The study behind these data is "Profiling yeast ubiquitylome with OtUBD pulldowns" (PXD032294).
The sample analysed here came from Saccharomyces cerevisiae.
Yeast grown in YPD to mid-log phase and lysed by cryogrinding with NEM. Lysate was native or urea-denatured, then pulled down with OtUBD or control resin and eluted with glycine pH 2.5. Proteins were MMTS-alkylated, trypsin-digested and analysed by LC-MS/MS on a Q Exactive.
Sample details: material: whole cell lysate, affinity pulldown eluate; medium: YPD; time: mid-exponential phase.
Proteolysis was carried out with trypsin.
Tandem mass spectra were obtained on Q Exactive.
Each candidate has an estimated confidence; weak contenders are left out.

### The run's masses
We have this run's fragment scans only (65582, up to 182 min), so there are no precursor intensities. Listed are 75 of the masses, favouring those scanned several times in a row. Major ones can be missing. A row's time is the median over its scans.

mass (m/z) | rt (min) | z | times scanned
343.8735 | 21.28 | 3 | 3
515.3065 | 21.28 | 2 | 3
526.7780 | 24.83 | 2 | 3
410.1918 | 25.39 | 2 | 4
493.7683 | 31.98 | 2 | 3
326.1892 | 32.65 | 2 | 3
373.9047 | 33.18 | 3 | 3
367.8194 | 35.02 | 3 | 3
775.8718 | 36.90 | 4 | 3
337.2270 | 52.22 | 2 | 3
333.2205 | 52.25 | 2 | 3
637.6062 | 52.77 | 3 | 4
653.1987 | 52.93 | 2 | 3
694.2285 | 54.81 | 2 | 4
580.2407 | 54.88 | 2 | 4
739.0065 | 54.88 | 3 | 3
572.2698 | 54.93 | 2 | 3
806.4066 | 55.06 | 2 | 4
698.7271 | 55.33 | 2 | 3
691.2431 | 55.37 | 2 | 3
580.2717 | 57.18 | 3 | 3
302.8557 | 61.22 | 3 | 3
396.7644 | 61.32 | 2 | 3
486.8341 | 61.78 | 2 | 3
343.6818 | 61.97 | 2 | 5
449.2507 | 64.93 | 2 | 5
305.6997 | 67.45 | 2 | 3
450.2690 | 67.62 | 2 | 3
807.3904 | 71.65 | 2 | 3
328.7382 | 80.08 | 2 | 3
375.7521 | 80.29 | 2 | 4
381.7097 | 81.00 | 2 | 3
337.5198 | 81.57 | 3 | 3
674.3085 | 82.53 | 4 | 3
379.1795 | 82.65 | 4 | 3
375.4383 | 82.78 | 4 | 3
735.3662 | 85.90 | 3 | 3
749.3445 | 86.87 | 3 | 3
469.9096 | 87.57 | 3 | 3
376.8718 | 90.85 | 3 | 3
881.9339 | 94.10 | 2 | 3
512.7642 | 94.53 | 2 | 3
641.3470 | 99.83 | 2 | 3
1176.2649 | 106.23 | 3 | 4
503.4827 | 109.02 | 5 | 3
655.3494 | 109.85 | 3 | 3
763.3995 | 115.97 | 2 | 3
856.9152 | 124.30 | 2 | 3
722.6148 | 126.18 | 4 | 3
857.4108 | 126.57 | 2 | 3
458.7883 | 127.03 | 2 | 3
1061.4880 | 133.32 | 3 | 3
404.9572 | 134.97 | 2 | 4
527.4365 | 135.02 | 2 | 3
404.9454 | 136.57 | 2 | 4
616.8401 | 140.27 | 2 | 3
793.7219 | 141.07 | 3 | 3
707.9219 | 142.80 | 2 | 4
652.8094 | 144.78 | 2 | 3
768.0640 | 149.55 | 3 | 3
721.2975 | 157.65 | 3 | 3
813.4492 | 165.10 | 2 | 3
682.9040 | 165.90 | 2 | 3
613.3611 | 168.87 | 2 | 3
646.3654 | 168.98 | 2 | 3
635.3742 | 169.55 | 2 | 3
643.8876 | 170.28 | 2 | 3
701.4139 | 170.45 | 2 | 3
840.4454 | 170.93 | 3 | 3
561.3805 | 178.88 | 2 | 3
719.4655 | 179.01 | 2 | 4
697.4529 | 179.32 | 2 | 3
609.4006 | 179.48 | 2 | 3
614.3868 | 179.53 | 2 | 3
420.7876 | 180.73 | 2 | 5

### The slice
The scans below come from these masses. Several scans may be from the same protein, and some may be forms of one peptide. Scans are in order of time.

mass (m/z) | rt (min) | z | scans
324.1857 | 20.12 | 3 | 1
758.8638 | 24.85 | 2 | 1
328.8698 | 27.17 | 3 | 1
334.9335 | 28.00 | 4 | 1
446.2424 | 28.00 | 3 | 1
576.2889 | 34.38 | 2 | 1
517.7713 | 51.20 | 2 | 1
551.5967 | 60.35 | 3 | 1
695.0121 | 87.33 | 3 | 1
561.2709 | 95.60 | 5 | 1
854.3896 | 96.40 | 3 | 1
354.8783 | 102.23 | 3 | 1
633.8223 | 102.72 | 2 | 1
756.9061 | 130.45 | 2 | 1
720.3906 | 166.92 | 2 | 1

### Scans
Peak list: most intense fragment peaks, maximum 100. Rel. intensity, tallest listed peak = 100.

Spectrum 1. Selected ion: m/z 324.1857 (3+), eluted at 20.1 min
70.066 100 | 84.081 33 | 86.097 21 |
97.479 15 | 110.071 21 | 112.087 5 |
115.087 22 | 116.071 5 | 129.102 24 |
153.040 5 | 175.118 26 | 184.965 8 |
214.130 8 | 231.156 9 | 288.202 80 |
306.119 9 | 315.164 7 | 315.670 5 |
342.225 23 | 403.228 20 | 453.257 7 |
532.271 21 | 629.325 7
Peak assignments: 175.12: y1; 288.20: y2; 403.23: y3; 532.27: y4; 629.33: y5; 315.16: y5++; 214.13: b2; 342.23: b3; 70.07: P immonium; 84.08: K-NH3 immonium; 86.10: L/I immonium; 112.09: R-NH3 immonium
Top candidate: RGKPEDLR (confidence 99%)
Protein: ADP-ribosylation factor-binding protein GGA2 (GGA2, P38817)

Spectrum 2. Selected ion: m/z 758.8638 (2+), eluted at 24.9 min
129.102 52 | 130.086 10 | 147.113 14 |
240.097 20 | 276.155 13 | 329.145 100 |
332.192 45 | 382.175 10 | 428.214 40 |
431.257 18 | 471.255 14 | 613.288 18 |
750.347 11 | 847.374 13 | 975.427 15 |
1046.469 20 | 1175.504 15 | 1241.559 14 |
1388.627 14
Peak assignments: 147.11: y1; 276.16: y2; 847.37: y7; 975.43: y8; 1046.47: y9; 1175.50: y10; 1388.63: y13; 471.26: b5; 1241.56: b12; 129.10: y1-H2O; 130.09: y1-NH3; 750.35: prec-NH3++; 329.15: EAQ internal; 428.21: VEAQ internal
Top candidate: KGGVEAQQAENEEK (confidence 99%)
Protein: Phosphoserine aminotransferase (SER1, P33330)

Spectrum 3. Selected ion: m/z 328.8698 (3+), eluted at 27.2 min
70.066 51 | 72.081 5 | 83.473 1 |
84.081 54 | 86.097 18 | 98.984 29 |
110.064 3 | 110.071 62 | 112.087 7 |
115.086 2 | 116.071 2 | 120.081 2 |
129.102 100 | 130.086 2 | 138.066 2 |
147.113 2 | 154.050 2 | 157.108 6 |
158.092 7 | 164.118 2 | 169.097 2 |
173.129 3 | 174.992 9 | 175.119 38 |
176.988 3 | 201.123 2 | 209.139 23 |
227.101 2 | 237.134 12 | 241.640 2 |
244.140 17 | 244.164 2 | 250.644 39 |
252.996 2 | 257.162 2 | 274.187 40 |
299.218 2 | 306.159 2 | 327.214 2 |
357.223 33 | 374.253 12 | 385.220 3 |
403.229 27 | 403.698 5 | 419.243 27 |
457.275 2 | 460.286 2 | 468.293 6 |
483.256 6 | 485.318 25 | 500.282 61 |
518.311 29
Peak assignments: 175.12: y1; 274.19: y2; 403.23: y3; 500.28: y4; 250.64: y4++; 244.14: b2; 357.22: b3; 485.32: b4; 157.11: y1-H2O; 158.09: y1-NH3; 257.16: y2-NH3; 385.22: y3-H2O; 483.26: y4-NH3; 241.64: y4-H2O++; 468.29: b4-NH3; 173.13: SL-CO internal; 201.12: SL internal; 227.10: PE internal; 70.07: P immonium; 72.08: V immonium; 84.08: K-NH3 immonium; 86.10: L/I immonium; 112.09: R-NH3 immonium
Top candidate: RSLKPEVR (confidence 99%)
Protein: Large ribosomal subunit protein eL24B (RPL24B, P24000) (or a close relative)

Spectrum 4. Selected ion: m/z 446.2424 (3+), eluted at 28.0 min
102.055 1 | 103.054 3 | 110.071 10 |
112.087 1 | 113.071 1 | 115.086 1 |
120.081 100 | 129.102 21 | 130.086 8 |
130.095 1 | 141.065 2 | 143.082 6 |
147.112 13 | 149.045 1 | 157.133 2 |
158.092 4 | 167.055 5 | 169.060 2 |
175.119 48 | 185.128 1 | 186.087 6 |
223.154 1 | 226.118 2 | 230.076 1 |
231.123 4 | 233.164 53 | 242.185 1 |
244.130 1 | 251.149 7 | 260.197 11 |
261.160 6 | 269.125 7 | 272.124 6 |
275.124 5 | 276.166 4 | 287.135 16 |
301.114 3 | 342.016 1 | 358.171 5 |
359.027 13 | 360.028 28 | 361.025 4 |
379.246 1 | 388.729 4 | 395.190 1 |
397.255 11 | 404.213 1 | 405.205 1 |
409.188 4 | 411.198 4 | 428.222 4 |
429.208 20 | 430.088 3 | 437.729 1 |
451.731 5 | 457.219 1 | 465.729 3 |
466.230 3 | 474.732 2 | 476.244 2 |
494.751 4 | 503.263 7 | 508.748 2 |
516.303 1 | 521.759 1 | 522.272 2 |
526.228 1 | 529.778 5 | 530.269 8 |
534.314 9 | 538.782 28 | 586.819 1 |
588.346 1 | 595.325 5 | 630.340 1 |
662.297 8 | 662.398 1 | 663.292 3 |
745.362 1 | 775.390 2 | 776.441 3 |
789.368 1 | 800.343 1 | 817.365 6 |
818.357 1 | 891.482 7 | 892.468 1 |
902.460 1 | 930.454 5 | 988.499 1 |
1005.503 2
Peak assignments: 147.11: y1; 260.20: y2; 397.26: y3; 534.31: y4; 388.73: y6++; 891.48: y7; 503.26: y8++; 538.78: y9++; 595.33: y10++; 261.16: b2; 129.10: y1-H2O; 130.09: y1-NH3; 242.19: y2-H2O; 379.25: y3-H2O; 516.30: y4-H2O; 437.73: y7-NH3++; 988.50: y8-NH3; 494.75: y8-NH3++; 529.78: y9-H2O++; 429.21: b4-NH3; 233.16: a2; 157.13: IA-CO internal; 158.09: AN-CO internal; 185.13: IA internal; 186.09: AN internal; 223.15: HL-CO internal; 230.08: ND internal; 251.15: HL internal; 275.12: HH internal; 301.11: AND internal; 358.17: DNK internal; 110.07: H immonium; 120.08: F immonium
Top candidate: FIANDNKHHLK (confidence 99%)
Protein: Glutamate 5-kinase (PRO1, P32264)

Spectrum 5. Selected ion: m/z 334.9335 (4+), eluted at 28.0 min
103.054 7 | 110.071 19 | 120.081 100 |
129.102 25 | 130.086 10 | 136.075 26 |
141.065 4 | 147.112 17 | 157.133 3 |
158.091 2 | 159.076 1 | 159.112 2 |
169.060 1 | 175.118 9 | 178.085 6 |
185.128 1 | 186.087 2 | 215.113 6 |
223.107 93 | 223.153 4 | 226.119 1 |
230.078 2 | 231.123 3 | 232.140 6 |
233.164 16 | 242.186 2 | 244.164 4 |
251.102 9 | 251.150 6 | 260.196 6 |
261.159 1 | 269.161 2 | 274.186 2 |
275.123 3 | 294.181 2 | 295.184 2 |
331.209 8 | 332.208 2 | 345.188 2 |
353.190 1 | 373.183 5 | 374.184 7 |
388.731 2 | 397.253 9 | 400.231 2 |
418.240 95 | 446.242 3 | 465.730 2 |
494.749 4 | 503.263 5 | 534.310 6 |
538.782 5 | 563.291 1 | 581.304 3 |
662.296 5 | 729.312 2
The same neutral mass as scan 4, in a different charge state and at about the same time. The peaks in common include scan 4's b2, y1, y2, y3, y4, y6++, y8++ and y9++.
Peak assignments: 147.11: y1; 260.20: y2; 397.25: y3; 534.31: y4; 388.73: y6++; 503.26: y8++; 538.78: y9++; 261.16: b2; 446.24: b4; 129.10: y1-H2O; 130.09: y1-NH3; 242.19: y2-H2O; 494.75: y8-NH3++; 233.16: a2; 110.07: H immonium; 120.08: F immonium
Top candidate: FIANDNKHHLK (confidence 99%)
Protein: Glutamate 5-kinase (PRO1, P32264)

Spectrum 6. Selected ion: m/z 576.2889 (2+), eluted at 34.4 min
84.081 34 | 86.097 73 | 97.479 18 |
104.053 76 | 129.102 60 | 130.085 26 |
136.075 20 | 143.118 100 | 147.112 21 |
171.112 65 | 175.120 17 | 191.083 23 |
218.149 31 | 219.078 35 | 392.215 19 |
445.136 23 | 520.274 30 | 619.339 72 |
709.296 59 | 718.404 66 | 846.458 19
Peak assignments: 147.11: y1; 392.22: y4; 520.27: y5; 619.34: y6; 718.40: y7; 846.46: y8; 219.08: b2; 129.10: y1-H2O; 130.09: y1-NH3; 191.08: a2; 84.08: K-NH3 immonium; 104.05: M immonium
Top candidate: MSSQVVQASSK (confidence 99%)
Protein: MAP kinase kinase PBS2 (PBS2, P08018)

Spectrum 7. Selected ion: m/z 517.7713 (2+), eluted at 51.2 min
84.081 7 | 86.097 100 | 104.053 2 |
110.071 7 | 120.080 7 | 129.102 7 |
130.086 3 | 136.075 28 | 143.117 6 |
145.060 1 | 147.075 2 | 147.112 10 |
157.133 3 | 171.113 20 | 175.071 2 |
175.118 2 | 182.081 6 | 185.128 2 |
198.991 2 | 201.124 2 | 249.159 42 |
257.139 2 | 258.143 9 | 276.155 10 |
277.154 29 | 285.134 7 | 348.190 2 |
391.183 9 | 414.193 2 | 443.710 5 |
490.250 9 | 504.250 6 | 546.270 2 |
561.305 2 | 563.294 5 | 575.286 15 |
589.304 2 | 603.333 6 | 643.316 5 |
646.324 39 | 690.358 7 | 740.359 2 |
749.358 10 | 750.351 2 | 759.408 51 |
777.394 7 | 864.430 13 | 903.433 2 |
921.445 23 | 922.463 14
Peak assignments: 147.11: y1; 276.16: y2; 391.18: y3; 490.25: y4; 603.33: y5; 690.36: y6; 777.39: y7; 864.43: y8; 921.45: y9; 171.11: b2; 258.14: b3; 129.10: y1-H2O; 130.09: y1-NH3; 903.43: y9-H2O; 414.19: b5-H2O; 143.12: a2; 145.06: GS internal; 147.08: SS-CO internal; 175.07: SS internal; 201.12: SL internal; 84.08: K-NH3 immonium; 86.10: L/I immonium
Top candidate: LGSSSLVDEK (confidence 99%)
Protein: Glutamate 5-kinase (PRO1, P32264)

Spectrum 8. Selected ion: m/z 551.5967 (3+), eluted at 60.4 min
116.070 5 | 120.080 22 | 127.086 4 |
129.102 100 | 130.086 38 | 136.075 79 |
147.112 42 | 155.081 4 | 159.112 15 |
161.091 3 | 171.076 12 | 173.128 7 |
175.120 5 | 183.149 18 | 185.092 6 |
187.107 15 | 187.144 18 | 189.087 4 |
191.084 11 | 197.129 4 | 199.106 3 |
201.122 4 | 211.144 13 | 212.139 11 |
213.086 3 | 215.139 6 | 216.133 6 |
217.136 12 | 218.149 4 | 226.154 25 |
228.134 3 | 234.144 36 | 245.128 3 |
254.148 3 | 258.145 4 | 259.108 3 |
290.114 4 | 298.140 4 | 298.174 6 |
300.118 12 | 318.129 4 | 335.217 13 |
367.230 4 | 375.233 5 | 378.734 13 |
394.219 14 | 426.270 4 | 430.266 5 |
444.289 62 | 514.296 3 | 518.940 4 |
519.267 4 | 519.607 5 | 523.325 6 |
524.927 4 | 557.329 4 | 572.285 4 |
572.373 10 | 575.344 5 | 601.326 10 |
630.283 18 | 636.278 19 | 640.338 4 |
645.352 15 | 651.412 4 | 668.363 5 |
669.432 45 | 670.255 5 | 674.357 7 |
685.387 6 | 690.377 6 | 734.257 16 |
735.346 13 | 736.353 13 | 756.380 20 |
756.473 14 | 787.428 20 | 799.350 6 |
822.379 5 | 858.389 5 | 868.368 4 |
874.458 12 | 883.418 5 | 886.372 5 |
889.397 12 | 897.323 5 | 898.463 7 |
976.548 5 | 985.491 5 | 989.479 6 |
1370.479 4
Peak assignments: 147.11: y1; 234.14: y2; 444.29: y4; 572.37: y5; 669.43: y6; 335.22: y6++; 756.47: y7; 378.73: y7++; 976.55: y9; 734.26: b6; 897.32: b7; 129.10: y1-H2O; 130.09: y1-NH3; 216.13: y2-H2O; 426.27: y4-H2O; 651.41: y6-H2O; 640.34: y12-H3PO4++; 212.14: b2-CH4SO; 259.11: b2-NH3; 636.28: b6-H3PO4; 670.26: b6-CH4SO; 799.35: b7-H3PO4; 886.37: b8-H3PO4; 518.94: prec-H3PO4+++; 173.13: IS-CO internal; 183.15: PI-CO internal; 185.09: SP internal; 201.12: IS internal; 211.14: PI internal; 226.15: PK internal; 298.17: PIS internal; 523.33: PKPIS internal; 120.08: F immonium; 136.08: Y immonium
Top candidate: KM(ox)S(ph)FSGYSPKPISK (confidence 50%); or KM(ox)SFS(ph)GYSPKPISK (confidence 45%)
Protein: Lysophospholipid acyltransferase (ALE1, Q08548)

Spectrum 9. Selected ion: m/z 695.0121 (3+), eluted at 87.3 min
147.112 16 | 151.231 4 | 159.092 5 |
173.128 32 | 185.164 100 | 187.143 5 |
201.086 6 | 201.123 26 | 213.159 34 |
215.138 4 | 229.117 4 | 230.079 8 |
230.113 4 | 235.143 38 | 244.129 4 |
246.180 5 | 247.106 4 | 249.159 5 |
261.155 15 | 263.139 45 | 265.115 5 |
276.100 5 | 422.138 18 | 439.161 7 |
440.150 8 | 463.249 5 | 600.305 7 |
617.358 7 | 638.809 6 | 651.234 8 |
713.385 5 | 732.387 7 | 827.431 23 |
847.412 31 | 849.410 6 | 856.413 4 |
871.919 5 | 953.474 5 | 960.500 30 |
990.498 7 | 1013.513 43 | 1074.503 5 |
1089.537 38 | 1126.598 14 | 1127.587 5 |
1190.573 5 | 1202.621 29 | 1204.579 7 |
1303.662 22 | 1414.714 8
Peak assignments: 147.11: y1; 246.18: y2; 617.36: y5; 732.39: y6; 847.41: y7; 960.50: y8; 1089.54: y9; 1202.62: y10; 1303.66: y11; 213.16: b2; 185.16: a2; 187.14: TL-CO internal; 201.12: VE-CO internal; 215.14: TL internal; 229.12: VE internal; 230.11: QT internal; 276.10: M(ox)Q internal; 422.14: EYM(ox)-H2O internal; 439.16: YM(ox)Q internal; 440.15: EYM(ox) internal
Top candidate: IVEYM(ox)QTLELDDENKVK (confidence 99%)
Protein: Glutamate 5-kinase (PRO1, P32264)

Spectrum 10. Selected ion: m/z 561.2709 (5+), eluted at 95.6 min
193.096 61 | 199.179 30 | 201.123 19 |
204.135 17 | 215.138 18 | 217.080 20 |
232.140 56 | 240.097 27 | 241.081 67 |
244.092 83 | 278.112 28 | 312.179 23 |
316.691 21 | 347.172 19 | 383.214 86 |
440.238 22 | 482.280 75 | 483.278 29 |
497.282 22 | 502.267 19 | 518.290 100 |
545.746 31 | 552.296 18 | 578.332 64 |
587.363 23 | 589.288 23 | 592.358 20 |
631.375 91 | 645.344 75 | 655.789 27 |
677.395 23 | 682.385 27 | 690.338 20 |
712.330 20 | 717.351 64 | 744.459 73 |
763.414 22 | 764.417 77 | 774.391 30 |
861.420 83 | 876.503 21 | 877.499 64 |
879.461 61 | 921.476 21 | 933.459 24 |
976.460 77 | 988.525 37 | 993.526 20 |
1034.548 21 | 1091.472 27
Peak assignments: 312.18: y2; 383.21: y3; 482.28: y4; 645.34: y5; 774.39: y6; 861.42: y7; 976.46: y8; 545.75: y9++; 655.79: y11++; 712.33: y12++; 879.46: b8; 440.24: b8++; 690.34: b12++; 552.30: b10-H2O++
Top candidate: IKGLHSDQIEEELGYNDSEYVAHR (confidence 90%)
Protein: Glutamate 5-kinase (PRO1, P32264)

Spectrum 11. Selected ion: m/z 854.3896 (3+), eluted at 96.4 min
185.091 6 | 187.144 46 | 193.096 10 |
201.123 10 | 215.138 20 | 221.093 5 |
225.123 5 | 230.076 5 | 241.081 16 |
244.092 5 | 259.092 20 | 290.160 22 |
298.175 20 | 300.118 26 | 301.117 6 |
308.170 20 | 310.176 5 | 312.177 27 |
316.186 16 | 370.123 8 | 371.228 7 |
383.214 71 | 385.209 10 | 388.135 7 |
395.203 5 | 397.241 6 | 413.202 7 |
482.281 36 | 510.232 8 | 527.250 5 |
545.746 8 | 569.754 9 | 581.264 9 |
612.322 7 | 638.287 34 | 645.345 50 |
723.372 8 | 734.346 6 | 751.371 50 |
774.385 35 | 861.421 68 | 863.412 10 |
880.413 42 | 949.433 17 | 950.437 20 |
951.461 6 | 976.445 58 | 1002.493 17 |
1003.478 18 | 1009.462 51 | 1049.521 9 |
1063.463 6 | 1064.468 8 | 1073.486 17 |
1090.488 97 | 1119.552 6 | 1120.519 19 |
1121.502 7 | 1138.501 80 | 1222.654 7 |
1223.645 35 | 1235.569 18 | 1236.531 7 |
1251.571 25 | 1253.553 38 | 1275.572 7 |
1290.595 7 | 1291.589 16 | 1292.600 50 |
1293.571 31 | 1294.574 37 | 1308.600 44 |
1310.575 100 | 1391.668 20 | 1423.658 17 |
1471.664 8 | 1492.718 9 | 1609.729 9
Compared with scan 10, this peptide measures about 241.17 Da lighter. Shared peaks include that scan's y2, y3, y4, y5, y6, y7, y8 and y9++. Moved by the same mass, divided by the ion's charge: that scan's b8 to 638.29 (b6 here), b12++ to 569.75 (b10++ here).
Peak assignments: 312.18: y2; 383.21: y3; 482.28: y4; 645.35: y5; 774.39: y6; 861.42: y7; 976.45: y8; 1090.49: y9; 545.75: y9++; 1253.55: y10; 1310.58: y11; 1423.66: y12; 308.17: b3; 395.20: b4; 510.23: b5; 638.29: b6; 751.37: b7; 880.41: b8; 1009.46: b9; 1138.50: b10; 569.75: b10++; 1251.57: b11; 1308.60: b12; 1471.66: b13; 1236.53: y10-NH3; 290.16: b3-H2O; 734.35: b7-NH3; 1290.60: b12-H2O; 1291.59: b12-NH3; 723.37: a7; 193.10: GY-CO internal; 221.09: GY internal; 230.08: ND internal; 241.08: EE-H2O internal; 244.09: DQ internal; 259.09: EE internal; 370.12: EEE-H2O internal; 388.14: EEE internal
Top candidate: GLHSDQIEEELGYNDSEYVAHR (confidence 99%)
Protein: Glutamate 5-kinase (PRO1, P32264)

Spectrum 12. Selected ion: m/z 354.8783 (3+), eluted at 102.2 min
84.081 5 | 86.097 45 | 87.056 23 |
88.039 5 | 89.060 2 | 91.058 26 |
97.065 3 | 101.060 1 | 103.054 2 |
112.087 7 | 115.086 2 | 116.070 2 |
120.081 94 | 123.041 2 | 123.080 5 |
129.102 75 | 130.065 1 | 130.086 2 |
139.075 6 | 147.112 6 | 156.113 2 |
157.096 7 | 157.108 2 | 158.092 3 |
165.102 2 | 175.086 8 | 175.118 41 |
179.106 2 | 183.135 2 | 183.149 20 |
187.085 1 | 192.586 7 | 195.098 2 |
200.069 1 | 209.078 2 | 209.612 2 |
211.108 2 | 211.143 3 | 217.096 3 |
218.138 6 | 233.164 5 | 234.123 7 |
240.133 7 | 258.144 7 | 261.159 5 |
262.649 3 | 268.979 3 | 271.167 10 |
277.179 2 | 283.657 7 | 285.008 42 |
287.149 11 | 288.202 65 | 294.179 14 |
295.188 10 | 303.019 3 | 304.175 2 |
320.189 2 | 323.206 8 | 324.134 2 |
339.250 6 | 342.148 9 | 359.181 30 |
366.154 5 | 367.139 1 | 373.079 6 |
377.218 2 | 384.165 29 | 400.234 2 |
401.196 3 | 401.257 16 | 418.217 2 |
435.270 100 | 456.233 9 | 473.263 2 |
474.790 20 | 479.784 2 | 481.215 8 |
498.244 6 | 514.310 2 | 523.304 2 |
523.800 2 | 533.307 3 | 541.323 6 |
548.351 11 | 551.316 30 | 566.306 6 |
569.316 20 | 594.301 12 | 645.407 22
Peak assignments: 175.12: y1; 288.20: y2; 435.27: y3; 218.14: y3++; 548.35: y4; 645.41: y5; 323.21: y5++; 401.26: y6++; 474.79: y7++; 418.22: b3; 209.61: b3++; 157.11: y1-H2O; 158.09: y1-NH3; 498.24: b4-NH3; 87.06: a1; 234.12: a2; 183.15: PI-CO internal; 211.14: PI internal; 233.16: IF-CO internal; 261.16: IF internal; 304.18: FR internal; 514.31: FRPI internal; 86.10: L/I immonium; 112.09: R-NH3 immonium; 120.08: F immonium
Top candidate: NFRPIFLR (confidence 99%)
Protein: Lysophospholipid acyltransferase (ALE1, Q08548)

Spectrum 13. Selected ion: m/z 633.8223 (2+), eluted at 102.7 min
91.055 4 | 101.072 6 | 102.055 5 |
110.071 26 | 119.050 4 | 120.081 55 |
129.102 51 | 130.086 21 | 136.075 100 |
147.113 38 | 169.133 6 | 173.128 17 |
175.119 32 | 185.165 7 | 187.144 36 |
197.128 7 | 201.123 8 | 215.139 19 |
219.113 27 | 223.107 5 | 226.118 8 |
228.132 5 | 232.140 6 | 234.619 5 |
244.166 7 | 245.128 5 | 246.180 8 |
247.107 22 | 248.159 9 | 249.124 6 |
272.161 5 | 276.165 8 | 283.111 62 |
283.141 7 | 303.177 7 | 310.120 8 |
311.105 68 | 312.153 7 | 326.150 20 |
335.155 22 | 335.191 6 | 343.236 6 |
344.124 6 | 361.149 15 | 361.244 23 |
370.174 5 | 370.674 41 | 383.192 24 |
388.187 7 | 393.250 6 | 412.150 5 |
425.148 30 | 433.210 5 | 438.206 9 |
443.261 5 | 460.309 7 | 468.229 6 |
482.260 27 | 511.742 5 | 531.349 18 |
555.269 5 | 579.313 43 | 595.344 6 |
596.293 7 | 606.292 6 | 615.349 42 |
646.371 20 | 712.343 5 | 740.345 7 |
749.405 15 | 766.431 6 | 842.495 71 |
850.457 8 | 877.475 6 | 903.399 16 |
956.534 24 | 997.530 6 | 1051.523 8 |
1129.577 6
Peak assignments: 147.11: y1; 248.16: y2; 361.24: y3; 460.31: y4; 531.35: y5; 646.37: y6; 842.50: y8; 956.53: y9; 311.11: b2; 425.15: b3; 129.10: y1-H2O; 130.09: y1-NH3; 343.24: y3-H2O; 247.11: b2-CH4SO; 361.15: b3-CH4SO; 283.11: a2; 312.15: PVD internal; 383.19: PVDA internal; 482.26: PVDAV internal; 595.34: PVDAVL internal; 136.08: Y immonium
Top candidate: M(ox)YNPVDAVLTK (confidence 99%)
Protein: Lysophospholipid acyltransferase (ALE1, Q08548)

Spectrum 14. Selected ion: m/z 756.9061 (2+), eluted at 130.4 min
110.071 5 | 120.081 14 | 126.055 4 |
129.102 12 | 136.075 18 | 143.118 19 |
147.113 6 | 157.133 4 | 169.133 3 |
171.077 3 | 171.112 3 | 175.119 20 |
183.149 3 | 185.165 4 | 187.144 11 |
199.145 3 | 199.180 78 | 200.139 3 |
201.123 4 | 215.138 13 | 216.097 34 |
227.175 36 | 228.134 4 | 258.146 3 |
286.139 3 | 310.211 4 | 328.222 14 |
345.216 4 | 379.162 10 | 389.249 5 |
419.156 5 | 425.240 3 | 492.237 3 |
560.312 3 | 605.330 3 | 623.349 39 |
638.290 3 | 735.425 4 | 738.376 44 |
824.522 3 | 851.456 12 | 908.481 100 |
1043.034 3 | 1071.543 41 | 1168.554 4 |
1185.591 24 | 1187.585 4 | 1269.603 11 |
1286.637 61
Peak assignments: 175.12: y1; 389.25: y3; 623.35: y5; 738.38: y6; 851.46: y7; 908.48: y8; 1071.54: y9; 1185.59: y10; 1286.64: y11; 227.18: b2; 328.22: b3; 605.33: b5; 1168.55: y10-NH3; 1269.60: y11-NH3; 310.21: b3-H2O; 425.24: b4-NH3; 199.18: a2; 143.12: GI-CO internal; 171.11: GI internal; 187.14: IT-CO internal; 215.14: IT internal; 216.10: TN internal; 286.14: GID internal; 379.16: TNY internal; 120.08: F immonium; 136.08: Y immonium
Top candidate: IITNYGIDSFTLR (confidence 99%)
Protein: Lysophospholipid acyltransferase (ALE1, Q08548)

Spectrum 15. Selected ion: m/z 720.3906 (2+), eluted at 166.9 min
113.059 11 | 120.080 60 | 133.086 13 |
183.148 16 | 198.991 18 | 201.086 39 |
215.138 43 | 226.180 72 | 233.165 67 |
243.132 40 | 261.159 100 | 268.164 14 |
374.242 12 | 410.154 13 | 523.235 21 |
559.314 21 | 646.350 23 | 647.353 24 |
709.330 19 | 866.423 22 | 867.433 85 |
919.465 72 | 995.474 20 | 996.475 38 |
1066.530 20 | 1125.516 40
Peak assignments: 410.15: y4; 523.24: y5; 709.33: y7; 919.47: y9; 1066.53: y10; 261.16: b2; 374.24: b3; 233.17: a2; 120.08: F immonium
Top candidate: FLIFPISVIGC(mmts)GK (confidence 99%)
Protein: tRNA ligase (TRL1, P09880)

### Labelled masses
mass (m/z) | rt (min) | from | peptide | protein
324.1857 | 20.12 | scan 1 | RGKPEDLR | GGA2
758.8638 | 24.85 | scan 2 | KGGVEAQQAENEEK | SER1
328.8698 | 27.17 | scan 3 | RSLKPEVR | RPL24B (or a close relative)
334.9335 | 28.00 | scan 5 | FIANDNKHHLK | PRO1
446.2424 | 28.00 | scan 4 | FIANDNKHHLK | PRO1
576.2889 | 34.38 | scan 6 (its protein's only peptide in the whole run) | MSSQVVQASSK | PBS2 (rests on one peptide)
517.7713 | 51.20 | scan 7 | LGSSSLVDEK | PRO1
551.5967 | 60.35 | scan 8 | KM(ox)S(ph)FSGYSPKPISK (site uncertain) | ALE1
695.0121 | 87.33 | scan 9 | IVEYM(ox)QTLELDDENKVK | PRO1
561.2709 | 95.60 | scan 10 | IKGLHSDQIEEELGYNDSEYVAHR | PRO1
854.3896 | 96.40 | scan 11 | GLHSDQIEEELGYNDSEYVAHR | PRO1
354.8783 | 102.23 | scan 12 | NFRPIFLR | ALE1
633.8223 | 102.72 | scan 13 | M(ox)YNPVDAVLTK | ALE1
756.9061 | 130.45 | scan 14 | IITNYGIDSFTLR | ALE1
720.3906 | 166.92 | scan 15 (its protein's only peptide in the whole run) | FLIFPISVIGC(mmts)GK | TRL1 (rests on one peptide)

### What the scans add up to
- Scans 4, 5, 7, 9, 10 and 11: 5 peptides of Glutamate 5-kinase (PRO1, P32264). These scans cover residues 16-25, 253-269, 298-308 and 397-420 of its 428 residues.
- Scans 8, 12, 13 and 14: 4 peptides of Lysophospholipid acyltransferase (ALE1, Q08548). These scans cover residues 1-24, 408-415 and 603-616 of its 619 residues.